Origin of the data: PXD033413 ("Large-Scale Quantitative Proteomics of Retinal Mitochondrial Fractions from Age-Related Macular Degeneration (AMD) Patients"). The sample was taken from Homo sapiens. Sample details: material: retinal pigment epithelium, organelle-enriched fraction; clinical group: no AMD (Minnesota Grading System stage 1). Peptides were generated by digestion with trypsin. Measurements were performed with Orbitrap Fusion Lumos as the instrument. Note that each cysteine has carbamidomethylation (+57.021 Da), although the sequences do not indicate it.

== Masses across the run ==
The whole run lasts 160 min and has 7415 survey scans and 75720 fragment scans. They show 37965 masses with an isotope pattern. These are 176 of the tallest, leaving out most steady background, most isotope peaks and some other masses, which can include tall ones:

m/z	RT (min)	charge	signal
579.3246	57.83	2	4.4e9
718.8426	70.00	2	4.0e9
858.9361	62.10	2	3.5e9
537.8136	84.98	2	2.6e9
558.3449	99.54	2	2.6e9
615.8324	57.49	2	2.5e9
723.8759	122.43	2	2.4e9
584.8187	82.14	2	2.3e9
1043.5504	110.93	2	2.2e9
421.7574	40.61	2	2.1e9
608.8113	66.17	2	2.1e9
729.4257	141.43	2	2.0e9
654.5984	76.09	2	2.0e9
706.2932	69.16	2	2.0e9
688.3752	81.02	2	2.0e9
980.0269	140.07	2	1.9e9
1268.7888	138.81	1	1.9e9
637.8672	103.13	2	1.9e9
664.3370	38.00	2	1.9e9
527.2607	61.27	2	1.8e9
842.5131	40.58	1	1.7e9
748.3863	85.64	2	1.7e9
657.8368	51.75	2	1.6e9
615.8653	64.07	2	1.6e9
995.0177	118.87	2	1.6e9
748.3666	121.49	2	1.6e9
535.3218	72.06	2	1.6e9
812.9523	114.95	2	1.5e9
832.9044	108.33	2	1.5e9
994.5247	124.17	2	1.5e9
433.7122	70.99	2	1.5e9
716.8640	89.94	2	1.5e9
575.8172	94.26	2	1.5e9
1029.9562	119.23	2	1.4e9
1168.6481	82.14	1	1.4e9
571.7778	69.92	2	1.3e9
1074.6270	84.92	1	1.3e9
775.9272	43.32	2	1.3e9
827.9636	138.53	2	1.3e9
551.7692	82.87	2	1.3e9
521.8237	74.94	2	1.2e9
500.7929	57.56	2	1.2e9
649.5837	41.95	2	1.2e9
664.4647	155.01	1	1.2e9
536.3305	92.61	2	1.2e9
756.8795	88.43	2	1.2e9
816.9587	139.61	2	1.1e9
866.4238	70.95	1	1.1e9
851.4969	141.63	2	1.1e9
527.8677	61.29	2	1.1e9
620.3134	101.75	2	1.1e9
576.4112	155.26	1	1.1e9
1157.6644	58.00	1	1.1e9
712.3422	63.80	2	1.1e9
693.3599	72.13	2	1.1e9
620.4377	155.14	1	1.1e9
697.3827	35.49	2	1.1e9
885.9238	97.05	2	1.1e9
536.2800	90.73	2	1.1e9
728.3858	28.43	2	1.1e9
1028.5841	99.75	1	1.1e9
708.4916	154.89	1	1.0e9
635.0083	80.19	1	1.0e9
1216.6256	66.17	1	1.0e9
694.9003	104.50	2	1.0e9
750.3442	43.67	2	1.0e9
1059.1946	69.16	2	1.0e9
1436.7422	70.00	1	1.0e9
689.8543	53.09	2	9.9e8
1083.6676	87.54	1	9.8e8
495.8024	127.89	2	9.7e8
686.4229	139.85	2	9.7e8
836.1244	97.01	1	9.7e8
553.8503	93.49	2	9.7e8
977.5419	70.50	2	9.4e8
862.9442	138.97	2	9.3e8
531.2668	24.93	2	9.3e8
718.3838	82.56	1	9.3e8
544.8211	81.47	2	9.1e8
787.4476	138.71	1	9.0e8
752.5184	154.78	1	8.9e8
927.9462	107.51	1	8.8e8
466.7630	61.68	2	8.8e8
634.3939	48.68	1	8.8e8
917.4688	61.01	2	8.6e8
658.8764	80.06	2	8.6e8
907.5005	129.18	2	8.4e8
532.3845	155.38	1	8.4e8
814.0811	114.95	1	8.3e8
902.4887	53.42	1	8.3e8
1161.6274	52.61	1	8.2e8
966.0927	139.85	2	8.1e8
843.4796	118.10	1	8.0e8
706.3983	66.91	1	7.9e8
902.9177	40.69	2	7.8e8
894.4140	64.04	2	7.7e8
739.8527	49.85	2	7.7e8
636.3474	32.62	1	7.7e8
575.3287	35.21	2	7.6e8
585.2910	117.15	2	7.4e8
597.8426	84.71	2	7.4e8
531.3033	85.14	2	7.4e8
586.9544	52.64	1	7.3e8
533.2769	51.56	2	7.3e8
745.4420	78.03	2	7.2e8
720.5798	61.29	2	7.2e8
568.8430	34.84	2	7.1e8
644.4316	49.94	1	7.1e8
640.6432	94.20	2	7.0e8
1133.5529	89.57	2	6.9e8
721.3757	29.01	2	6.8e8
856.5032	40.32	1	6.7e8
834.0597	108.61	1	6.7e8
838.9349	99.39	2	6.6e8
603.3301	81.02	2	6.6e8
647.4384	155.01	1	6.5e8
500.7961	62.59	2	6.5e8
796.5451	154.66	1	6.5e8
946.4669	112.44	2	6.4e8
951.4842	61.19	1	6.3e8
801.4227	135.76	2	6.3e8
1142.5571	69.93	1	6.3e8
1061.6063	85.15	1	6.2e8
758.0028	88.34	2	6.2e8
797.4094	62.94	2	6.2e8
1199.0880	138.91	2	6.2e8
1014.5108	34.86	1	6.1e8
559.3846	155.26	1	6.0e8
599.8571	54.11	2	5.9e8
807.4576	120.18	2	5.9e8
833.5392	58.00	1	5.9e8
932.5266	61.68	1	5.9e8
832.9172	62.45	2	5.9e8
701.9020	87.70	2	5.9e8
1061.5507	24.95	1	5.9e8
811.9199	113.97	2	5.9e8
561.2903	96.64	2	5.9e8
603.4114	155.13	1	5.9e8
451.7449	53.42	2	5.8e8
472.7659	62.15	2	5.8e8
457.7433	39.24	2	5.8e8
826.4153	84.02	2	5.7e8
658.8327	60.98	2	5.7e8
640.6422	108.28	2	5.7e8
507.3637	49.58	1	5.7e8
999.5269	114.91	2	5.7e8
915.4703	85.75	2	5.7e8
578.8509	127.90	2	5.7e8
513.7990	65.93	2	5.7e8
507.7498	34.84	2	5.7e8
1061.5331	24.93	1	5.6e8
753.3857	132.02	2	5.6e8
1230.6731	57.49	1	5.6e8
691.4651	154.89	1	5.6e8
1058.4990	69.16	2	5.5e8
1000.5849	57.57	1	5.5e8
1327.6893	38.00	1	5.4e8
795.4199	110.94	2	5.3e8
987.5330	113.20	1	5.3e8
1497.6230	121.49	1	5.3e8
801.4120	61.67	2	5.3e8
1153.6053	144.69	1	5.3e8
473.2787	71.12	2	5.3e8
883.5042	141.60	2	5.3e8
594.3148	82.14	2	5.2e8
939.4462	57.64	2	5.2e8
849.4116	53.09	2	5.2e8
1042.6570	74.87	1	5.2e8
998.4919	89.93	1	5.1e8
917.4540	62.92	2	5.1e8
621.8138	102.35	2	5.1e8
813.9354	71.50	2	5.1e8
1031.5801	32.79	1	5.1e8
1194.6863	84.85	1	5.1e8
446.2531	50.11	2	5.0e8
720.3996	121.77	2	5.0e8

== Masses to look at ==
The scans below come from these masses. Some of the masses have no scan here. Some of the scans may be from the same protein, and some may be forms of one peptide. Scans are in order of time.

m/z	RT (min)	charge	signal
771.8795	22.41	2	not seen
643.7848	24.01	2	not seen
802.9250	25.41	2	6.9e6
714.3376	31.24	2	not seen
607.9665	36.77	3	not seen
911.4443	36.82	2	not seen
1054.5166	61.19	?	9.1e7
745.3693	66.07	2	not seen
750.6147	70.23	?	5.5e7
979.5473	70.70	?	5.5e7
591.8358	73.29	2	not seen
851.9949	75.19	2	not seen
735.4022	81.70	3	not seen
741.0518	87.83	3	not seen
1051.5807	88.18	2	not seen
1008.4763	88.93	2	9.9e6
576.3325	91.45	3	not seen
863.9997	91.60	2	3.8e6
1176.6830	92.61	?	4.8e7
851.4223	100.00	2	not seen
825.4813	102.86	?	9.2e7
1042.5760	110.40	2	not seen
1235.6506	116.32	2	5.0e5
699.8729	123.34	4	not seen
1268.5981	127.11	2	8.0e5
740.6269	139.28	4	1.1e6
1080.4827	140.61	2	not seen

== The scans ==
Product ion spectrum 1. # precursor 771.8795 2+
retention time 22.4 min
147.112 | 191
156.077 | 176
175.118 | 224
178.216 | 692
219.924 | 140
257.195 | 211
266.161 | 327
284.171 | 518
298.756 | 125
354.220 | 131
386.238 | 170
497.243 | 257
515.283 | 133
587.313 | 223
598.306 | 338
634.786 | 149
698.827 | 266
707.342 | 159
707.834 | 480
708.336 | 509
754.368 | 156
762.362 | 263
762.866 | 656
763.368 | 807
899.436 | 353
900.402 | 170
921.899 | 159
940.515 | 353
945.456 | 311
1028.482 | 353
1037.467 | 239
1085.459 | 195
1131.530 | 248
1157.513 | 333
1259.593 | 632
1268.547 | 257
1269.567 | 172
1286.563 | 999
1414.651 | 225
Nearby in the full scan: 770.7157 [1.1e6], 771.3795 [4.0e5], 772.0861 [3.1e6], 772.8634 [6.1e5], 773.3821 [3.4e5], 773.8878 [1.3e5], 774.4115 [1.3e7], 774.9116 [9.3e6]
Proposed sequence: KKEEEATEWQHK
Match confidence: 0.99
Protein: Radixin (RDX, P35241)
Ion assignments: y1 +K 147.112; y2 +H 284.171; y4 +WQ 598.306; y7 +ATE 899.436; y8 +E 1028.482; y9 +E 1157.513; y10 +E 1286.563; y11 +K 1414.651; y11^2 707.834; b2 +KK 257.195; b3 +E 386.238; b4 +E 515.283; b8 945.456; b9 +W 1131.530; b10 +Q 1259.593; b11^2 +H 698.827; y2-18 266.161; y10-18 1268.547; y10-18^2 634.786; precursor-18^2 762.866; precursor-17^2 763.368; y11^2 13C 708.336

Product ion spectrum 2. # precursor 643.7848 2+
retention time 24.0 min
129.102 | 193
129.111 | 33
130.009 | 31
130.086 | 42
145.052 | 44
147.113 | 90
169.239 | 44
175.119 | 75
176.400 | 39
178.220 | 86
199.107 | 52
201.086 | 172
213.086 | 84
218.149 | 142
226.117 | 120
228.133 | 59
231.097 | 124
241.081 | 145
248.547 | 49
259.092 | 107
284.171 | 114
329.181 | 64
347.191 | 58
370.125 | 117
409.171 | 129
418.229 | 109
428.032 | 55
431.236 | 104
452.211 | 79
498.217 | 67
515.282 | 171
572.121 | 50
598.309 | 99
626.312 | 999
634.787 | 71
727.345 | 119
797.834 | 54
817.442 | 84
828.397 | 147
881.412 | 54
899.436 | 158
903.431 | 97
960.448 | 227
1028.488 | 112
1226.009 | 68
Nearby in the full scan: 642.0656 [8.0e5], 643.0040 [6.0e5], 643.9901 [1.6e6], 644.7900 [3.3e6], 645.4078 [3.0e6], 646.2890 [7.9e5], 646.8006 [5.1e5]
Relative to scan 1, this peptide measures about 256.19 Da lighter. Recurring here: scan 1's y1, y2, y4, y7 and y8. Moved by the same mass: scan 1's b4 to 259.092 (b2 here).
Proposed sequence: EEEATEWQHK
Match confidence: 0.99
Protein: Radixin (RDX, P35241)
Ion assignments: y1 +K 147.113; y2 +H 284.171; y4 +WQ 598.309; y5 +E 727.345; y6 +T 828.397; y7 +A 899.436; y8 +E 1028.488; b2 +EE 259.092; y1-18 129.102; y1-17 130.086; y7-18 881.412; b2-18 241.081; b3-18 370.125; a2 231.097; precursor-18^2 634.787

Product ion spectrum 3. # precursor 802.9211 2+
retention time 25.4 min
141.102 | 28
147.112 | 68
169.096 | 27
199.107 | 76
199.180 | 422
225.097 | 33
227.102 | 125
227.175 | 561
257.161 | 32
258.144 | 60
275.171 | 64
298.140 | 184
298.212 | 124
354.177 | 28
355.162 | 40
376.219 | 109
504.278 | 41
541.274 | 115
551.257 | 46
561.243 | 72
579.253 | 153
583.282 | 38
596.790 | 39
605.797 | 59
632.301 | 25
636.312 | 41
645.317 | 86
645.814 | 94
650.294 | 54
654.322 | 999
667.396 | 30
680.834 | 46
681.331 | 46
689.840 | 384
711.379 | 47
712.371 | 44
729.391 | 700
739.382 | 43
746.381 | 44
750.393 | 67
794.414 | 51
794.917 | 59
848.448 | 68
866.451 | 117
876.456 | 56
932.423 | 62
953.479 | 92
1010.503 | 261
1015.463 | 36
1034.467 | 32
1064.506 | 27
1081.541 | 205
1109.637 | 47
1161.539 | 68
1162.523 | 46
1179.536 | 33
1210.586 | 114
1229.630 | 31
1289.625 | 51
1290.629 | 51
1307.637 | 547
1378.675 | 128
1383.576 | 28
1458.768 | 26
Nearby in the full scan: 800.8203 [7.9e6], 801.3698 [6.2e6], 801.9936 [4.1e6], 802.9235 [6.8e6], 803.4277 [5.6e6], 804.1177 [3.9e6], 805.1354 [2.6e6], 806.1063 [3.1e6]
Proposed sequence: LLAPEAGSHPQQTQK
Match confidence: 0.99
Protein: Torsin-1A-interacting protein 2 (TOR1AIP2, Q8NFQ8)
Ion assignments: y1 +K 147.112; y2 +Q 275.171; y3 +T 376.219; y4 +Q 504.278; y6 +PQ 729.391; y7 +H 866.451; y8 +S 953.479; y9 +G 1010.503; y10 +A 1081.541; y10^2 541.274; y11 +E 1210.586; y11^2 605.797; y12 +P 1307.637; y12^2 654.322; y13 +A 1378.675; y13^2 689.840; y14^2 +L 746.381; b2 +LL 227.175; b3 +A 298.212; b9 876.456; b12 +PQQ 1229.630; y2-18 257.161; y2-17 258.144; y6-18 711.379; y10-17 1064.506; y11-18^2 596.790; y12-18 1289.625; y12-18^2 645.317; y12-17^2 645.814; y13-18^2 680.834; y13-17^2 681.331; a2 199.180; precursor-17^2 794.414; internal-AP-28 141.102; internal-AP 169.096; internal-PE-28 199.107; internal-SH 225.097; internal-PE 227.102; internal-APE 298.140; internal-PQQ 354.177; internal-PEAG 355.162; internal-PEAGSH 579.253; internal-PQQTQ 583.282; precursor-17^2 13C 794.917; y12-18 13C 1290.629

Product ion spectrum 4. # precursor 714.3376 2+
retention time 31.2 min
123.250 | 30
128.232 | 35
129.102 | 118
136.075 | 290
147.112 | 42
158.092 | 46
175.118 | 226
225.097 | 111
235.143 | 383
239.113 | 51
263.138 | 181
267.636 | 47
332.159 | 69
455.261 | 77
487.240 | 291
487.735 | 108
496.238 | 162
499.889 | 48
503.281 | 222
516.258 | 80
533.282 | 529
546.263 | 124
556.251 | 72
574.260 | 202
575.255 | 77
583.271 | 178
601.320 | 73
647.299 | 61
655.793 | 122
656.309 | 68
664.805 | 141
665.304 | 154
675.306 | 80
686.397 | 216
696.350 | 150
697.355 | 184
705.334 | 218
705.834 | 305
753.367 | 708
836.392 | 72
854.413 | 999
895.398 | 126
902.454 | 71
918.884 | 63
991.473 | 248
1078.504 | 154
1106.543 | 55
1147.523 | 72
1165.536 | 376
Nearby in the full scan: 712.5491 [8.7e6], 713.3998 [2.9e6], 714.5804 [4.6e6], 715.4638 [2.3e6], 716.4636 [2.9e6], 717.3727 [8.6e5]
Proposed sequence: VYSSHTGYPGGFR
Match confidence: 0.99
Protein: Large ribosomal subunit protein uL13m (MRPL13, Q9BYD1)
Ion assignments: y1 +R 175.118; y5 533.282; y6 +Y 696.350; y7 +G 753.367; y8 +T 854.413; y9 +H 991.473; y9^2 496.238; y10 +S 1078.504; y11 +S 1165.536; y11^2 583.271; y12^2 +Y 664.805; b2 +VY 263.138; b5 +SSH 574.260; b6 +T 675.306; b8 +GY 895.398; y1-17 158.092; y5-17 516.258; y9-18^2 487.240; y11-18 1147.523; y12-18^2 655.793; b3-18 332.159; b5-18 556.251; a2 235.143; a5 546.263; precursor-18^2 705.334; internal-SH 225.097; internal-HT 239.113; Y immonium 136.075; y12^2 13C 665.304; precursor-18^2 13C 705.834

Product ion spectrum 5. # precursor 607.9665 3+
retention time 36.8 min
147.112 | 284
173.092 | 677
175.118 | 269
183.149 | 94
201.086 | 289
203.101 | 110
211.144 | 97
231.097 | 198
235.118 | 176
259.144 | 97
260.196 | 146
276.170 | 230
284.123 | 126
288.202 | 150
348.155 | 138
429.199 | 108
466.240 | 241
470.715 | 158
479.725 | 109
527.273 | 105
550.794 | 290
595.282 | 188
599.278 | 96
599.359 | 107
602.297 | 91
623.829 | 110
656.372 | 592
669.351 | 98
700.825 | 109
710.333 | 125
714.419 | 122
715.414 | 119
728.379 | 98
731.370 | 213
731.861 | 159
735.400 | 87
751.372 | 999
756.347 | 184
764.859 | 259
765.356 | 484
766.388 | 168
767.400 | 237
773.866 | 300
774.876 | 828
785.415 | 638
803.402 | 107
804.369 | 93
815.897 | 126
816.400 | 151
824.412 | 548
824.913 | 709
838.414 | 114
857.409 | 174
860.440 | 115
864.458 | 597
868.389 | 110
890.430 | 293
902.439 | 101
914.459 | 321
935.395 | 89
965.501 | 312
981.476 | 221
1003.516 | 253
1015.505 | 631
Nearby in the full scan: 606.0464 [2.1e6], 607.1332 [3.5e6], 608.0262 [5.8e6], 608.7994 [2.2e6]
Proposed sequence: FKQDSNHTIGVEFGSR
Match confidence: 0.90
Protein: Ras-related protein Rab-4B (RAB4B, P61018)
Ion assignments: y1 +R 175.118; y4 +FGS 466.240; y5 +E 595.282; y7 +GV 751.372; y8 +I 864.458; y9 +T 965.501; y14^2 773.866; b2 +FK 276.170; b7^2 429.199; b8^2 +T 479.725; y13-18^2 700.825; y14-18^2 764.859; y14-17^2 765.356; b2-17 259.144; b8-18^2 470.715; precursor-17^3 602.297
Looks chimeric with: AETEEGPDVLR (2+), giving b2 201.086; y2 288.202; y6 656.372; y7 785.415; y8 914.459; y9 1015.505

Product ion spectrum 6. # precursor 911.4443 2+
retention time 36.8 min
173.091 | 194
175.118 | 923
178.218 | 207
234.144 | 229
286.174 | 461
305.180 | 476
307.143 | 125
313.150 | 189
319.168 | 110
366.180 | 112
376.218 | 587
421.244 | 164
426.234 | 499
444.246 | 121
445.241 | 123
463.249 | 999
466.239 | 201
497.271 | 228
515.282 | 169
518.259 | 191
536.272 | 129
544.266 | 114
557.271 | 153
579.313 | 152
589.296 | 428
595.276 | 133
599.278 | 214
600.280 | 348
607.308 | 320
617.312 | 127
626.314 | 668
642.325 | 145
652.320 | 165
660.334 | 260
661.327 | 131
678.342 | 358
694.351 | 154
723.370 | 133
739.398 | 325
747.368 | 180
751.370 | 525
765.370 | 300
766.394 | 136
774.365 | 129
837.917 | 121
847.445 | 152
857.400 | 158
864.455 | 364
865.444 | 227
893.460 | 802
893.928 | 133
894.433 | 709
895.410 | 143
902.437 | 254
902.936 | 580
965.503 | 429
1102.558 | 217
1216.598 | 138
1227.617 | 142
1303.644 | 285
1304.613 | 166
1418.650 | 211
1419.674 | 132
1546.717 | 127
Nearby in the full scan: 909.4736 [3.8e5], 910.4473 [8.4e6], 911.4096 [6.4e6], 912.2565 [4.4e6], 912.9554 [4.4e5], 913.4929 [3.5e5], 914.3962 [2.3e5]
The same neutral mass as scan 5, at another charge and at about the same time. The peaks in common include scan 5's y1, y4, y5, y7, y8 and y9.
Proposed sequence: FKQDSNHTIGVEFGSR
Match confidence: 0.99
Protein: Ras-related protein Rab-4B (RAB4B, P61018)
Ion assignments: y1 +R 175.118; y3 +GS 319.168; y4 +F 466.239; y5 +E 595.276; y6 +V 694.351; y7 +G 751.370; y8 +I 864.455; y9 +T 965.503; y10 +H 1102.558; y11 +N 1216.598; y12 +S 1303.644; y12^2 652.320; y13 +D 1418.650; y14 +Q 1546.717; y15^2 +K 837.917; b7 857.400; b9^2 +TI 536.272; b11 +GV 1227.617; precursor-18^2 902.437; precursor-17^2 902.936

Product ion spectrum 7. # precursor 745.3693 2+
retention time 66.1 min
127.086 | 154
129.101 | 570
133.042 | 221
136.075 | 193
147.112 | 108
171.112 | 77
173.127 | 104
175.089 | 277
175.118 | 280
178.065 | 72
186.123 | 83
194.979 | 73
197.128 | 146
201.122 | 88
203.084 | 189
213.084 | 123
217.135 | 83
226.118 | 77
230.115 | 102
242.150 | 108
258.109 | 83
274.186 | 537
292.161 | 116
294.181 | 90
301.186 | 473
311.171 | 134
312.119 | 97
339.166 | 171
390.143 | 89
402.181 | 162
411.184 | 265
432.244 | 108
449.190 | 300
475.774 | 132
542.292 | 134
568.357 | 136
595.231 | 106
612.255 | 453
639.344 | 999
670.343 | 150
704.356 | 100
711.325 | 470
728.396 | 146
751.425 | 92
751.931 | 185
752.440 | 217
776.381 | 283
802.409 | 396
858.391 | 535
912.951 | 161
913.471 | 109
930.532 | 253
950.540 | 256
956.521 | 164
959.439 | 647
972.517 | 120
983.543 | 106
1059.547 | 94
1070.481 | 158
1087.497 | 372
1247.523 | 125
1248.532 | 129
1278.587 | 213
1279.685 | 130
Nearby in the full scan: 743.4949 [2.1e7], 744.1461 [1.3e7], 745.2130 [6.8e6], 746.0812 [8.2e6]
Proposed sequence: AMLDSGIYPPGSPGK
Match confidence: 0.99
Protein: SNARE-associated protein Snapin (SNAPIN, O95295)
Ion assignments: y1 +K 147.112; y3 +PG 301.186; y6 +PGS 542.292; y7 +P 639.344; y8 +Y 802.409; y10 +GI 972.517; y11 +S 1059.547; b2 +AM 203.084; y1-18 129.101; y2-18 186.123; y7-18^2 311.171; a2 175.089; internal-PPGS 339.166; Y immonium 136.075

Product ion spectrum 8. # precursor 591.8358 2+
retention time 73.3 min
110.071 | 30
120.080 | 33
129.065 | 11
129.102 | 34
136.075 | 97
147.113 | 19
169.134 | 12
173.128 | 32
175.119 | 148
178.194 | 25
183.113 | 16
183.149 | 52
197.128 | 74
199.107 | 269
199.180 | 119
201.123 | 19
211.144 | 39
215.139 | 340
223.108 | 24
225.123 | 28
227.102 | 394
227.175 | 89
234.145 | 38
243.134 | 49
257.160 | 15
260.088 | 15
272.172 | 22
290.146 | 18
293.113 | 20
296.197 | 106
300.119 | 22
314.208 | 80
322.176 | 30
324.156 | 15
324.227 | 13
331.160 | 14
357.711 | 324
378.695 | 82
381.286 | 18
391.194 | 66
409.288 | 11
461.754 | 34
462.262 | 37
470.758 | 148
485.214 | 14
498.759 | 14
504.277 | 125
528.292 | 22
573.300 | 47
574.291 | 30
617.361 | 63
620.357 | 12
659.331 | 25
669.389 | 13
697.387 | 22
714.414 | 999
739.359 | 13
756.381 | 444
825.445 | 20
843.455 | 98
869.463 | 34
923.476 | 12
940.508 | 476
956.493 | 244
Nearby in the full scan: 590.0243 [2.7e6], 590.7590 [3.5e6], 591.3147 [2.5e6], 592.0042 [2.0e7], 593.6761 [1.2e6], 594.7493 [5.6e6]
Proposed sequence: LLSLPMQQPR
Match confidence: 0.99
Protein: CMP-N-acetylneuraminate-beta-galactosamide-alpha-2,3-sialyltransferase 4 (ST3GAL4, Q11206)
Ion assignments: y1 +R 175.119; y2 +P 272.172; y4 +QQ 528.292; y5 +M 659.331; y6 +P 756.381; y6^2 378.695; y7 +L 869.463; y8 +S 956.493; b2 +LL 227.175; b3 +S 314.208; y6-17 739.359; b3-18 296.197; a2 199.180; internal-PMQQ 485.214

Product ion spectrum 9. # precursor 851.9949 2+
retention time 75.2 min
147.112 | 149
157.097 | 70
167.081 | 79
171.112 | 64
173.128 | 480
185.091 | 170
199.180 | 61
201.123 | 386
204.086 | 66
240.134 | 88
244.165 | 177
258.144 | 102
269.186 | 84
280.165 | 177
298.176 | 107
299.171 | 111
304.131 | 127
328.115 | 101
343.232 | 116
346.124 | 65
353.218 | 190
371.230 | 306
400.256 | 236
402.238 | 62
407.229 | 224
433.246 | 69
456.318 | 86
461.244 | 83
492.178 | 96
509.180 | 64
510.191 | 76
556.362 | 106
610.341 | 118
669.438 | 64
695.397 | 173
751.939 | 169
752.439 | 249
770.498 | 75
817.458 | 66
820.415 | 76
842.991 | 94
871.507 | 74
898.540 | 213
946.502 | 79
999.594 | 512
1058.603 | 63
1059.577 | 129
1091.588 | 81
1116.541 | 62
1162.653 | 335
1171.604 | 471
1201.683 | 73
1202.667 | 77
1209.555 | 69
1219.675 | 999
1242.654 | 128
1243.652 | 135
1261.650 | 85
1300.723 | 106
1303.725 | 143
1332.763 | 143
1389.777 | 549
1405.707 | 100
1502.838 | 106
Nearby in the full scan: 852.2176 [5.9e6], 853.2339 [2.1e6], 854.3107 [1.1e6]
Proposed sequence: SLIGLGYTQTLRPGVK
Match confidence: 0.99
Protein: Non-selective voltage-gated ion channel VDAC3 (VDAC3, Q9Y277)
Ion assignments: y1 +K 147.112; y4 +PGV 400.256; y5 +R 556.362; y6 +L 669.438; y7 +T 770.498; y8 +Q 898.540; y9 +T 999.594; y10 +Y 1162.653; y11 +G 1219.675; y11^2 610.341; y12 +L 1332.763; y13 +G 1389.777; y13^2 695.397; y14^2 +I 751.939; b2 +SL 201.123; b4 +IG 371.230; b12 1303.725; y11-18 1201.683; y11-17 1202.667; b4-18 353.218; a2 173.128; a4 343.232; precursor-18^2 842.991; internal-GV 157.097; internal-IG 171.112; y14^2 13C 752.439

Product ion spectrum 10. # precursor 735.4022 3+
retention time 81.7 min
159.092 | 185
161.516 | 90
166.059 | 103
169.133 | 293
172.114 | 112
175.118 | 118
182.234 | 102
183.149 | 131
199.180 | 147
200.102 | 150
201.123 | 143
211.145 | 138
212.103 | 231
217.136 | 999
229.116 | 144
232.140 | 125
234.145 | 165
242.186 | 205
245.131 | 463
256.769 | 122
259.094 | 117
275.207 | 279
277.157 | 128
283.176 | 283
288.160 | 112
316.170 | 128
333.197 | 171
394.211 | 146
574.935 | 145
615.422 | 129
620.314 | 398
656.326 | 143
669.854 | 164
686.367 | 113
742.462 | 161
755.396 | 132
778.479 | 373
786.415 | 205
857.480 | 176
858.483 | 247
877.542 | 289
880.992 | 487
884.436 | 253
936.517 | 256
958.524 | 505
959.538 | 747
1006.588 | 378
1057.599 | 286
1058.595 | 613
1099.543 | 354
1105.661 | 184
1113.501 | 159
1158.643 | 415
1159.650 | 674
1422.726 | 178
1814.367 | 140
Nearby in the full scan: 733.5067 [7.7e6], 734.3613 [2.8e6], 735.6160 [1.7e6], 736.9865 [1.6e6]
Proposed sequence: MLAQPLKDSDVEVYNIIKK
Match confidence: 0.99
Protein: Serine hydroxymethyltransferase, cytosolic (SHMT1, P34896)
Ion assignments: y2 +KK 275.207; y5 +NII 615.422; y6 +Y 778.479; y7 +V 877.542; y8 +E 1006.588; y9 +V 1105.661; y12 +DSD 1422.726; y15^2 +PLK 880.992; b2 +ML 245.131; b3 +A 316.170; b10 1099.543; y16-17^2 936.517; a2 217.136; internal-PLKDSD 656.326

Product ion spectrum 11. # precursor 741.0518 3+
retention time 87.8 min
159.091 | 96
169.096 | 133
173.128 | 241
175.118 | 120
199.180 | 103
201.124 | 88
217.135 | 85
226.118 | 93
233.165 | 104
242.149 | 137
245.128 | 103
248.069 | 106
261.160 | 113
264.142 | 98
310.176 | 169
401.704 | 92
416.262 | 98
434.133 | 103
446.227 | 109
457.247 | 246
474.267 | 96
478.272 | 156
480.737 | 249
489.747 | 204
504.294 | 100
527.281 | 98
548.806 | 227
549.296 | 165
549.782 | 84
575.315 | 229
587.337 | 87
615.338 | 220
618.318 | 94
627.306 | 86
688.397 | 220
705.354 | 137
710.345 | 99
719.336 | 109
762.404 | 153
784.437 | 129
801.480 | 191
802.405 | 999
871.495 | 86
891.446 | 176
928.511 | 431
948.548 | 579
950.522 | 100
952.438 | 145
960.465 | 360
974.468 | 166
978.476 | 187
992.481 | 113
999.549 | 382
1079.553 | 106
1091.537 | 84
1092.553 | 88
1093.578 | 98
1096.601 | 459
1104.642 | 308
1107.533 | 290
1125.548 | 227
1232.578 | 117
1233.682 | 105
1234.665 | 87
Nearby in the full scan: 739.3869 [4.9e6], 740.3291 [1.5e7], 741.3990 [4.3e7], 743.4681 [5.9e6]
Proposed sequence: AAVVHHFESFPAGSTLIFYK
Match confidence: 0.99
Protein: Torsin-1A-interacting protein 2 (TOR1AIP2, Q8NFQ8)
Ion assignments: y2 +YK 310.176; y3 +F 457.247; y7 871.495; y8 +G 928.511; y9 +A 999.549; y10 +P 1096.601; y10^2 548.806; b3 +AAV 242.149; b5 +VH 478.272; b6 +H 615.338; b7 +F 762.404; b8 +E 891.446; b8^2 446.227; b9 +S 978.476; b9^2 489.747; b10 +F 1125.548; b9-18 960.465; b9-18^2 480.737; b10-18 1107.533; b14-18^2 710.345; a6 587.337; internal-PA 169.096; internal-FP-28 217.135; internal-PAG 226.118; internal-IF-28 233.165; internal-FP 245.128; internal-IF 261.160; internal-PAGSTL 527.281
Looks chimeric with: GPHLVQSDGTVPFWAHAGNAIPSSDQIR (4+), giving y1 175.118; y3 416.262; b5 504.294; y5 618.318; y6 705.354; y7 802.405; b10 992.481

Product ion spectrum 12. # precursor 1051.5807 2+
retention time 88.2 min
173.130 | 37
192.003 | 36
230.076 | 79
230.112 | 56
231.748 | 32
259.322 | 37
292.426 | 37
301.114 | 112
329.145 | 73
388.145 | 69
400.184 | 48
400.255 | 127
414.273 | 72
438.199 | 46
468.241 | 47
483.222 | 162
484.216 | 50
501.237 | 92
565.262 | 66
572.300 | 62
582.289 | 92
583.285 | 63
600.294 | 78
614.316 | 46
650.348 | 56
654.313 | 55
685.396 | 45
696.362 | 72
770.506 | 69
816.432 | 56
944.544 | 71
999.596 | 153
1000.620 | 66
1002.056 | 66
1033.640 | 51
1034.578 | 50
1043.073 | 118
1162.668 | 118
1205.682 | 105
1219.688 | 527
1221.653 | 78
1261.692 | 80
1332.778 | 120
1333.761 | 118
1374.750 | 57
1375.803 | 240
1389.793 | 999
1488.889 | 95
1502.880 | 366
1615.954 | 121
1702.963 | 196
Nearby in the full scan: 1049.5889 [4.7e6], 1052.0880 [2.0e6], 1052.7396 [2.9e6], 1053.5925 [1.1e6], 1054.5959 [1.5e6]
Relative to scan 9, the neutral mass is about 399.17 Da heavier. Shared peaks include scan 9's y4, y9, y10, y11, y12 and y13. Shifted by that mass: that scan's b2 to 600.294 (b6 here).
Proposed sequence: VN[Deamidated]NASLIGLGYTQTLRPGVK
Match confidence: 0.95
Could also be: VNN[Deamidated]ASLIGLGYTQTLRPGVK, 0.05
Positional isomers that this scan does not fully resolve.
Protein: Non-selective voltage-gated ion channel VDAC3 (VDAC3, Q9Y277)
Ion assignments, taking the likeliest candidate: y4 400.255; y9 999.596; y10 +Y 1162.668; y11 +G 1219.688; y12 +L 1332.778; y13 +G 1389.793; y14 +I 1502.880; y15 +L 1615.954; y16 +S 1702.963; y18^2 +NA 944.544; y19^2 +N[Deamidated] 1002.056; b3 +VN[Deamidated]N 329.145; b4 +A 400.184; b6 +SL 600.294; b6-18 582.289; b7-17 696.362; precursor-17^2 1043.073; internal-TQ 230.112; internal-N[Deamidated]NA 301.114; internal-N[Deamidated]NAS 388.145

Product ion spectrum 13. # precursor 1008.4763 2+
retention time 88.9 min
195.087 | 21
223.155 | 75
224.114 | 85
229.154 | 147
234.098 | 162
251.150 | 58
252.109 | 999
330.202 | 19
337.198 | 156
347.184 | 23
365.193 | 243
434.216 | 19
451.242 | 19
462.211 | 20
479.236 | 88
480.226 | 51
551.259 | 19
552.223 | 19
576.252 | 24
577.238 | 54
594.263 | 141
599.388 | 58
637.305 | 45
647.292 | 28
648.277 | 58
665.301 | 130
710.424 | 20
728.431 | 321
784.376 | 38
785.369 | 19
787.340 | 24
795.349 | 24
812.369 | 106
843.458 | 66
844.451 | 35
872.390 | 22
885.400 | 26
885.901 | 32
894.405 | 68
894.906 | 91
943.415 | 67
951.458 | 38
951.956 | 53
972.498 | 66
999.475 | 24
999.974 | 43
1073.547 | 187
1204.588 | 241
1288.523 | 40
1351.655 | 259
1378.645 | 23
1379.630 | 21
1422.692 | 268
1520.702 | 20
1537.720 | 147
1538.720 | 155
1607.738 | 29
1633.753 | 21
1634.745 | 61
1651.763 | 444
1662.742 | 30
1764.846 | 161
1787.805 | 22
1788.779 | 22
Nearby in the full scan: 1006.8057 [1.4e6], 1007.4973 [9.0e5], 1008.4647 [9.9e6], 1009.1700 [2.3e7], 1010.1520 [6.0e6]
Proposed sequence: GGHINDAFMTEDERLTPL
Match confidence: 0.99
Protein: Collectrin (CLTRN, Q9HBJ8)
Ion assignments: y2 +PL 229.154; y3 +T 330.202; y5 +RL 599.388; y6 +E 728.431; y7 +D 843.458; y8 +E 972.498; y9 +T 1073.547; y10 +M 1204.588; y11 +F 1351.655; y12 +A 1422.692; y13 +D 1537.720; y14 +N 1651.763; y15 +I 1764.846; y16^2 +H 951.458; b3 +GGH 252.109; b4 +I 365.193; b5 +N 479.236; b6 +D 594.263; b7 +A 665.301; b8 +F 812.369; b9 +M 943.415; b12 +TED 1288.523; b14^2 +ER 787.340; b16 +LT 1787.805; b16^2 894.405; y6-18 710.424; y13-17 1520.702; y14-18 1633.753; y14-17 1634.745; b3-18 234.098; b4-18 347.184; b5-17 462.211; b6-18 576.252; b6-17 577.238; b7-18 647.292; b7-17 648.277; b8-17 795.349; b16-18^2 885.400; a3 224.114; a4 337.198; a5 451.242; a7 637.305; a8 784.376; precursor-18^2 999.475; precursor-17^2 999.974; internal-GH 195.087; internal-HI-28 223.155; internal-HI 251.150; b16-18^2 13C 885.901; b16^2 13C 894.906; y16^2 13C 951.956; y13 13C 1538.720

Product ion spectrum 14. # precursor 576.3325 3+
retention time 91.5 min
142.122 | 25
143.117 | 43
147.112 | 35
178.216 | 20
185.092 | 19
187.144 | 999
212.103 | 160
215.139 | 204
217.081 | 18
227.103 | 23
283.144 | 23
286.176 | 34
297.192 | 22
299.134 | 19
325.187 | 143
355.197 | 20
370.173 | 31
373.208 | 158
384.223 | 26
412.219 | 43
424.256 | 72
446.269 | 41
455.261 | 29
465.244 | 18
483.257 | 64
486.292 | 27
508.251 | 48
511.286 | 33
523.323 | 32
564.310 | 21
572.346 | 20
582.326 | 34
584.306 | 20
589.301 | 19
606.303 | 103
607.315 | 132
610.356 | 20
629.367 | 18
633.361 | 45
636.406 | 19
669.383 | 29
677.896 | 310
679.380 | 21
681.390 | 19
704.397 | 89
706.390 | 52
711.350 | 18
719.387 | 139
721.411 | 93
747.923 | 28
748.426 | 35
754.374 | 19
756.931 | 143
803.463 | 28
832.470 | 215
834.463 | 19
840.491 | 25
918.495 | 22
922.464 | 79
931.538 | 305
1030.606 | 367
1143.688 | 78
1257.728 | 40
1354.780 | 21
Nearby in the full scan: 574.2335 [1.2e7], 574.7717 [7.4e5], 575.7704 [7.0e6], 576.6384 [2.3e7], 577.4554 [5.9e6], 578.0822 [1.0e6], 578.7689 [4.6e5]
Proposed sequence: TLASPNIVVILCGNKK
Match confidence: 0.99
Protein: Ras-related protein Rab-4B (RAB4B, P61018)
Ion assignments: y1 +K 147.112; y4 +GNK 446.269; y5 +C 606.303; y6 +L 719.387; y7 +I 832.470; y8 +V 931.538; y9 +V 1030.606; y10 +I 1143.688; y10^2 572.346; y11 +N 1257.728; y11^2 629.367; y12 +P 1354.780; y12^2 677.896; y13^2 +S 721.411; y14^2 +A 756.931; b2 +TL 215.139; b3 +A 286.176; b4 +S 373.208; b6 +PN 584.306; y12-17^2 669.383; y14-18^2 747.923; b4-18 355.197; b7-18 679.380; a2 187.144; internal-SP 185.092; internal-PN 212.103; internal-SPN 299.134; internal-PNI 325.187; internal-ASPN 370.173; internal-SPNI 412.219; internal-PNIV 424.256; internal-PNIVV 523.323; internal-PNIVVI 636.406; y14-18^2 13C 748.426

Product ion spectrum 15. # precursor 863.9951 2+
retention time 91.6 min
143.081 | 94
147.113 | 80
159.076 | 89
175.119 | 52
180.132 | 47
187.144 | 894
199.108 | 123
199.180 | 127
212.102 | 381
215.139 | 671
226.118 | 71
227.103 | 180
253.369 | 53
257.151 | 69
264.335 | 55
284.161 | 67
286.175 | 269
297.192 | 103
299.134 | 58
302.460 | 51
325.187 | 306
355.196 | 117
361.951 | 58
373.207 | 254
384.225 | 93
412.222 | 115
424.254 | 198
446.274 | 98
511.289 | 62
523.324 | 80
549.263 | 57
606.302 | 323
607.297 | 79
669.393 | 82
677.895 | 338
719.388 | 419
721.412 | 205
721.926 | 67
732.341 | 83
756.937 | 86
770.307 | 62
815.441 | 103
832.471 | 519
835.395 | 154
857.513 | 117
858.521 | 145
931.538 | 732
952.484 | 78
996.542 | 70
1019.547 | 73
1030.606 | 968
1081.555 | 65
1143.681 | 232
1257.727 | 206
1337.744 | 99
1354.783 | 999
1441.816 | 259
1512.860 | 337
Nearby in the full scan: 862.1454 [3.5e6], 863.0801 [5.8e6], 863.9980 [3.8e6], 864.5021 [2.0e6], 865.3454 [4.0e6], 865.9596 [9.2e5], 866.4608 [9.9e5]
The same neutral mass as scan 14, in a different charge state and at about the same time. The peaks in common include scan 14's y8, y9, y10, y11, y12, y12^2, y13^2 and y14^2.
Proposed sequence: TLASPNIVVILCGNKK
Match confidence: 0.99
Protein: Ras-related protein Rab-4B (RAB4B, P61018)
Ion assignments: y1 +K 147.113; y4 +GNK 446.274; y5 +C 606.302; y6 +L 719.388; y7 +I 832.471; y8 +V 931.538; y9 +V 1030.606; y10 +I 1143.681; y11 +N 1257.727; y12 +P 1354.783; y12^2 677.895; y13 +S 1441.816; y13^2 721.412; y14 +A 1512.860; y14^2 756.937; b2 +TL 215.139; b3 +A 286.175; b4 +S 373.207; y7-17 815.441; b4-18 355.196; a2 187.144; internal-AS 159.076; internal-PN 212.102; internal-SPN 299.134; internal-PNI 325.187; internal-PNIV 424.254; internal-PNIVV 523.324

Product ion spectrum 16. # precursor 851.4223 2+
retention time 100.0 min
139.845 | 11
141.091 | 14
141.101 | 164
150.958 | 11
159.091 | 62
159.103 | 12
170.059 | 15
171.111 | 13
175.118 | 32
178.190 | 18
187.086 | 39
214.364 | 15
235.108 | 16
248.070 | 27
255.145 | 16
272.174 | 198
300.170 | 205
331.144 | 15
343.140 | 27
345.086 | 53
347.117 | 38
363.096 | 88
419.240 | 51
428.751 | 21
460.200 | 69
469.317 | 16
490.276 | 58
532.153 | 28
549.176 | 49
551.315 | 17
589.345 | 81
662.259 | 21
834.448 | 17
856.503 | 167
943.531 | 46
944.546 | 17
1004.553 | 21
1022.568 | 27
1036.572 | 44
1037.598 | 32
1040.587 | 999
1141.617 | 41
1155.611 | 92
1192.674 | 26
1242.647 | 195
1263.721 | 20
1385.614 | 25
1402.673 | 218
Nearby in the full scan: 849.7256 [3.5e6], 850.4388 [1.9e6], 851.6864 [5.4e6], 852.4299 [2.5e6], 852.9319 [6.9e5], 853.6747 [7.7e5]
Proposed sequence: IWCSDPSPGIVAFPR
Match confidence: 0.99
Protein: BDNF/NT-3 growth factors receptor (NTRK2, Q16620)
Ion assignments: y1 +R 175.118; y2 +P 272.174; y3 +F 419.240; y4 +A 490.276; y5 +V 589.345; y8 +PGI 856.503; y8^2 428.751; y9 +S 943.531; y10 +P 1040.587; y11 +D 1155.611; y12 +S 1242.647; y13 +C 1402.673; b2 +IW 300.170; b3 +C 460.200; b5 +SD 662.259; y2-17 255.145; y10-18 1022.568; internal-GI 171.111; internal-CS 248.070; internal-CSD-18 345.086; internal-WC 347.117; internal-CSD 363.096; internal-WCSD 549.176; internal-PSPGIV 551.315; W immonium 159.091

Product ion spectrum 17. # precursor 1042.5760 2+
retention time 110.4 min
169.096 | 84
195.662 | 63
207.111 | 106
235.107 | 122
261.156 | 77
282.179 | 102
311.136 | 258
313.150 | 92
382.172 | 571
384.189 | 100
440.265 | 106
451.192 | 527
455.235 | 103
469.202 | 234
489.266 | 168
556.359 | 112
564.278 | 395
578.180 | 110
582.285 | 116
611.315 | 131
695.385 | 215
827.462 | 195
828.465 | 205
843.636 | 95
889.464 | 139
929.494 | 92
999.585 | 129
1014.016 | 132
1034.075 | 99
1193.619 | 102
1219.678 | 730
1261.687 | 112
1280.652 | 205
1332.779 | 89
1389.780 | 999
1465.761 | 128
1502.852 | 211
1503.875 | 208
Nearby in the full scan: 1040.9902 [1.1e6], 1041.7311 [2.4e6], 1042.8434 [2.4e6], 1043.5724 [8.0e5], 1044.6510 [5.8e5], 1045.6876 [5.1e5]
Proposed sequence: VN[Ammonia-loss]NASLIGLGYTQTLRPGVK
Match confidence: 0.20
Could also be: VNN[Ammonia-loss]ASLIGLGYTQTLRPGVK, 0.20
Positional isomers that this scan does not fully resolve.
Protein: Non-selective voltage-gated ion channel VDAC3 (VDAC3, Q9Y277), if the peptide is right
Ion assignments, taking the likeliest candidate: y5 556.359; y9 999.585; y11 +GY 1219.678; y12 +L 1332.779; y13 +G 1389.780; y14 +I 1502.852; b3 +VN[Ammonia-loss]N 311.136; b4 +A 382.172; b5 +S 469.202; b6 +L 582.285; b7 +I 695.385; b5-18 451.192; b6-18 564.278; a2 169.096; precursor-17^2 1034.075

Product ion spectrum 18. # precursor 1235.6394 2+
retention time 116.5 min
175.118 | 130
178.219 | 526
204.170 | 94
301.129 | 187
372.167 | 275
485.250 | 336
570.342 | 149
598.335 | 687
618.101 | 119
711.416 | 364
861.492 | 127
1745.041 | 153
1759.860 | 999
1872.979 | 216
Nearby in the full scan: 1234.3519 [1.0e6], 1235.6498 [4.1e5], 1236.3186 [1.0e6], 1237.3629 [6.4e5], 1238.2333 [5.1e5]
Proposed sequence: YHALLIPSCPGALTDLASSGSLAR
Match confidence: 0.90
Protein: Glutamine amidotransferase-like class 1 domain-containing protein 1 (GATD1, Q8NB37)
Ion assignments: y1 +R 175.118; y9 861.492; y18 1759.860; y19 +I 1872.979; b2 +YH 301.129; b3 +A 372.167; b4 +L 485.250; b5 +L 598.335; b6 +I 711.416; a5 570.342

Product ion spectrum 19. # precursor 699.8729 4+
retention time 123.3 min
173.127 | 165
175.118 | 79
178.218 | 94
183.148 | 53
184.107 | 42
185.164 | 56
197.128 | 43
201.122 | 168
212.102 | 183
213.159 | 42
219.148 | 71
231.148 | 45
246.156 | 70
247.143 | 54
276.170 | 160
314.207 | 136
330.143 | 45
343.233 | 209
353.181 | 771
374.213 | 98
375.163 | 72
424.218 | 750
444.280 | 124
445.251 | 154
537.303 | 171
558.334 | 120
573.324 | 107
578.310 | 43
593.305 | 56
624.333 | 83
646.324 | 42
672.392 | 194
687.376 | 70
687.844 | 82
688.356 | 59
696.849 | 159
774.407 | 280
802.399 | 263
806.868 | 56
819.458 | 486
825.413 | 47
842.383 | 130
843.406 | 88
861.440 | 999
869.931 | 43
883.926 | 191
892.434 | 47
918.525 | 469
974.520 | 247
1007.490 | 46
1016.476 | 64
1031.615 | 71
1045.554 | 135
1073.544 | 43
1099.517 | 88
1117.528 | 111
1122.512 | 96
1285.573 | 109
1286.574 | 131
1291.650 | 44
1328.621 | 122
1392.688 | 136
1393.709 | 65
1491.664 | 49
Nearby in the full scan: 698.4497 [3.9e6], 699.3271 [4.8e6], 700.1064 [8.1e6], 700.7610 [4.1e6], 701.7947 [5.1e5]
Proposed sequence: unknown

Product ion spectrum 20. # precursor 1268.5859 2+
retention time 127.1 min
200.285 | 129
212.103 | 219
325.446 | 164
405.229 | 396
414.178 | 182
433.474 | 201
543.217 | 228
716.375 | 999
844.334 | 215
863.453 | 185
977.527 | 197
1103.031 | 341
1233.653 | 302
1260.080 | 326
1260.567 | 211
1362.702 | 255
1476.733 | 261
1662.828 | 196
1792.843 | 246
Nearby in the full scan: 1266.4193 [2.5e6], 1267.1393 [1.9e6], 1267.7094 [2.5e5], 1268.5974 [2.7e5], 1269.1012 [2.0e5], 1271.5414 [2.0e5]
Proposed sequence: EMAPNMAEWDQKELFPVDVMR
Match confidence: 0.90
Protein: Isobutyryl-CoA dehydrogenase, mitochondrial (ACAD8, Q9UKU7)
Ion assignments: y3 +VMR 405.229; y6 +PVD 716.375; y7 +F 863.453; y10 +KEL 1233.653; y12 +DQ 1476.733; y13 +W 1662.828; y18^2 1103.031; b5 543.217; precursor-17^2 1260.080; internal-PN 212.103; internal-MAPN 414.178

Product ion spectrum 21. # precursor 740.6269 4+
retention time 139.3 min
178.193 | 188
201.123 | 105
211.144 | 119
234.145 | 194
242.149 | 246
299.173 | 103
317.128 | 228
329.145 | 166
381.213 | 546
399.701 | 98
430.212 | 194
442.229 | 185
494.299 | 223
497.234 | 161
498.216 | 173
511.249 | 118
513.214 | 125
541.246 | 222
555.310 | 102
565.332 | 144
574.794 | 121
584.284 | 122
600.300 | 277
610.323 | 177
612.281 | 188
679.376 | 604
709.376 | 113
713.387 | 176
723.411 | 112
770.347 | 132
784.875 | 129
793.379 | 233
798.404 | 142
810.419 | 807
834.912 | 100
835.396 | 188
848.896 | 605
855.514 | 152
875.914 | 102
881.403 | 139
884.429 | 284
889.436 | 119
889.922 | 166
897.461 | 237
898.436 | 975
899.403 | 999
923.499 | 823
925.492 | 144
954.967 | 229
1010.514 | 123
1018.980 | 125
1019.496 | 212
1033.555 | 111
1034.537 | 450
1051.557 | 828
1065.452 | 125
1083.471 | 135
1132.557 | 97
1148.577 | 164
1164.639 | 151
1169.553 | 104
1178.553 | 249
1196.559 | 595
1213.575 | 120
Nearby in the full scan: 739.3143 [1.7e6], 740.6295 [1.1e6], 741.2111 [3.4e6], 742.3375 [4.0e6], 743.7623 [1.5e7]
Proposed sequence: LM[Oxidation]DHVGTEPSIKEDQVIQLMNAIFSK
Match confidence: 0.99
Protein: Dolichyl-diphosphooligosaccharide--protein glycosyltransferase subunit 2 (RPN2, P04844)
Ion assignments: y2 +SK 234.145; y3 +F 381.213; y4 +I 494.299; y5 +A 565.332; y6 +N 679.376; y7 +M 810.419; y8 +L 923.499; y9 +Q 1051.557; y10 +I 1164.639; b4 513.214; b5 +V 612.281; b7 +GT 770.347; b8 +E 899.403; b10 +PS 1083.471; b11 +I 1196.559; b12^3 +K 442.229; b14^2 +ED 784.875; b15^2 +Q 848.896; b16^2 +V 898.436; b17^2 +I 954.967; y7-17 793.379; y9-18 1033.555; y9-17 1034.537; b8-64 835.396; b10-18 1065.452; b11-18 1178.553; b16-18^2 889.436; b16-17^2 889.922; b20-17^2 1132.557; a5 584.284; internal-SI 201.123; internal-IQ 242.149; internal-NAI 299.173; internal-MNA 317.128; internal-LMNA 430.212; internal-PSIKE 555.310

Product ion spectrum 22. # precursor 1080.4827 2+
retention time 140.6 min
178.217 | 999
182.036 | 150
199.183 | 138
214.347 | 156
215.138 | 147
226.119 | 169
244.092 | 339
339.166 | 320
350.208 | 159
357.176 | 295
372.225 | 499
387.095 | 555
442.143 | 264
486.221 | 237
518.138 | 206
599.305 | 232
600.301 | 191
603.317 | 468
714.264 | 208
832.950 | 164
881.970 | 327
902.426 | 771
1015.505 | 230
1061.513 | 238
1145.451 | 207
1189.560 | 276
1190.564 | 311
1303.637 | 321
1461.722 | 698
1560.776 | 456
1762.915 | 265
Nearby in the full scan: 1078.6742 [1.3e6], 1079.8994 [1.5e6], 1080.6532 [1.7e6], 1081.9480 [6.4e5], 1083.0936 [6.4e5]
Proposed sequence: CEN[Ammonia-loss]MITIENGIPSDPLDMK
Match confidence: 0.40
Protein: Collectrin (CLTRN, Q9HBJ8), if the peptide is right
Ion assignments: y5 603.317; y8 +PSD 902.426; y9 +I 1015.505; b3 +CEN[Ammonia-loss] 387.095; b4 +M 518.138; b10 1145.451; b6-18 714.264; internal-IEN-18 339.166; internal-IEN 357.176

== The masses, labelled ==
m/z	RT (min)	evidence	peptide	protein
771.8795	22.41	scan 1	KKEEEATEWQHK	RDX
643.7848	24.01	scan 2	EEEATEWQHK	RDX
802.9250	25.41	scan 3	LLAPEAGSHPQQTQK	TOR1AIP2
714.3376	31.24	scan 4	VYSSHTGYPGGFR	MRPL13
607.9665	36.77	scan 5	FKQDSNHTIGVEFGSR	RAB4B
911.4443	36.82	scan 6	FKQDSNHTIGVEFGSR	RAB4B
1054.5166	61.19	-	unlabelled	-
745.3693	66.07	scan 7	AMLDSGIYPPGSPGK	SNAPIN
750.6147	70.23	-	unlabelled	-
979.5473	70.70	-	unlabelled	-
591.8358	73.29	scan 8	LLSLPMQQPR	ST3GAL4
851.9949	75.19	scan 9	SLIGLGYTQTLRPGVK	VDAC3
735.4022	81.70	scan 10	MLAQPLKDSDVEVYNIIKK	SHMT1
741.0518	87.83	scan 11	AAVVHHFESFPAGSTLIFYK	TOR1AIP2
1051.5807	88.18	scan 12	VN[Deamidated]NASLIGLGYTQTLRPGVK (site uncertain)	VDAC3
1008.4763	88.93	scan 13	GGHINDAFMTEDERLTPL	CLTRN
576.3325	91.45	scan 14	TLASPNIVVILCGNKK	RAB4B
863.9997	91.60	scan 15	TLASPNIVVILCGNKK	RAB4B
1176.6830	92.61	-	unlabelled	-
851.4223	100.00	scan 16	IWCSDPSPGIVAFPR	NTRK2
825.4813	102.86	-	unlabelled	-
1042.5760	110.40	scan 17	VN[Ammonia-loss]NASLIGLGYTQTLRPGVK (only a guess)	VDAC3, if the peptide is right
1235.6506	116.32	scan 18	YHALLIPSCPGALTDLASSGSLAR	GATD1
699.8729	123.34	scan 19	unlabelled	-
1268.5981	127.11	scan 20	EMAPNMAEWDQKELFPVDVMR	ACAD8
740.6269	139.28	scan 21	LM[Oxidation]DHVGTEPSIKEDQVIQLMNAIFSK	RPN2
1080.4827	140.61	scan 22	CEN[Ammonia-loss]MITIENGIPSDPLDMK (only a guess)	CLTRN, if the peptide is right

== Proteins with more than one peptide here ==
- Scans 1 and 2: 2 peptides of Radixin (RDX, P35241). These scans cover residues 437-448 of its 583 residues.
- Scans 3 and 11: 2 peptides of Torsin-1A-interacting protein 2 (TOR1AIP2, Q8NFQ8). These scans cover residues 181-195 and 361-380 of its 470 residues.
- Scans 5, 6, 14 and 15: 2 peptides of Ras-related protein Rab-4B (RAB4B, P61018). These scans cover residues 33-48 and 108-123 of its 213 residues.
- Scans 9 and 12: 2 peptides of Non-selective voltage-gated ion channel VDAC3 (VDAC3, Q9Y277). These scans cover residues 237-256 of its 283 residues. Scan 17 may belong here too.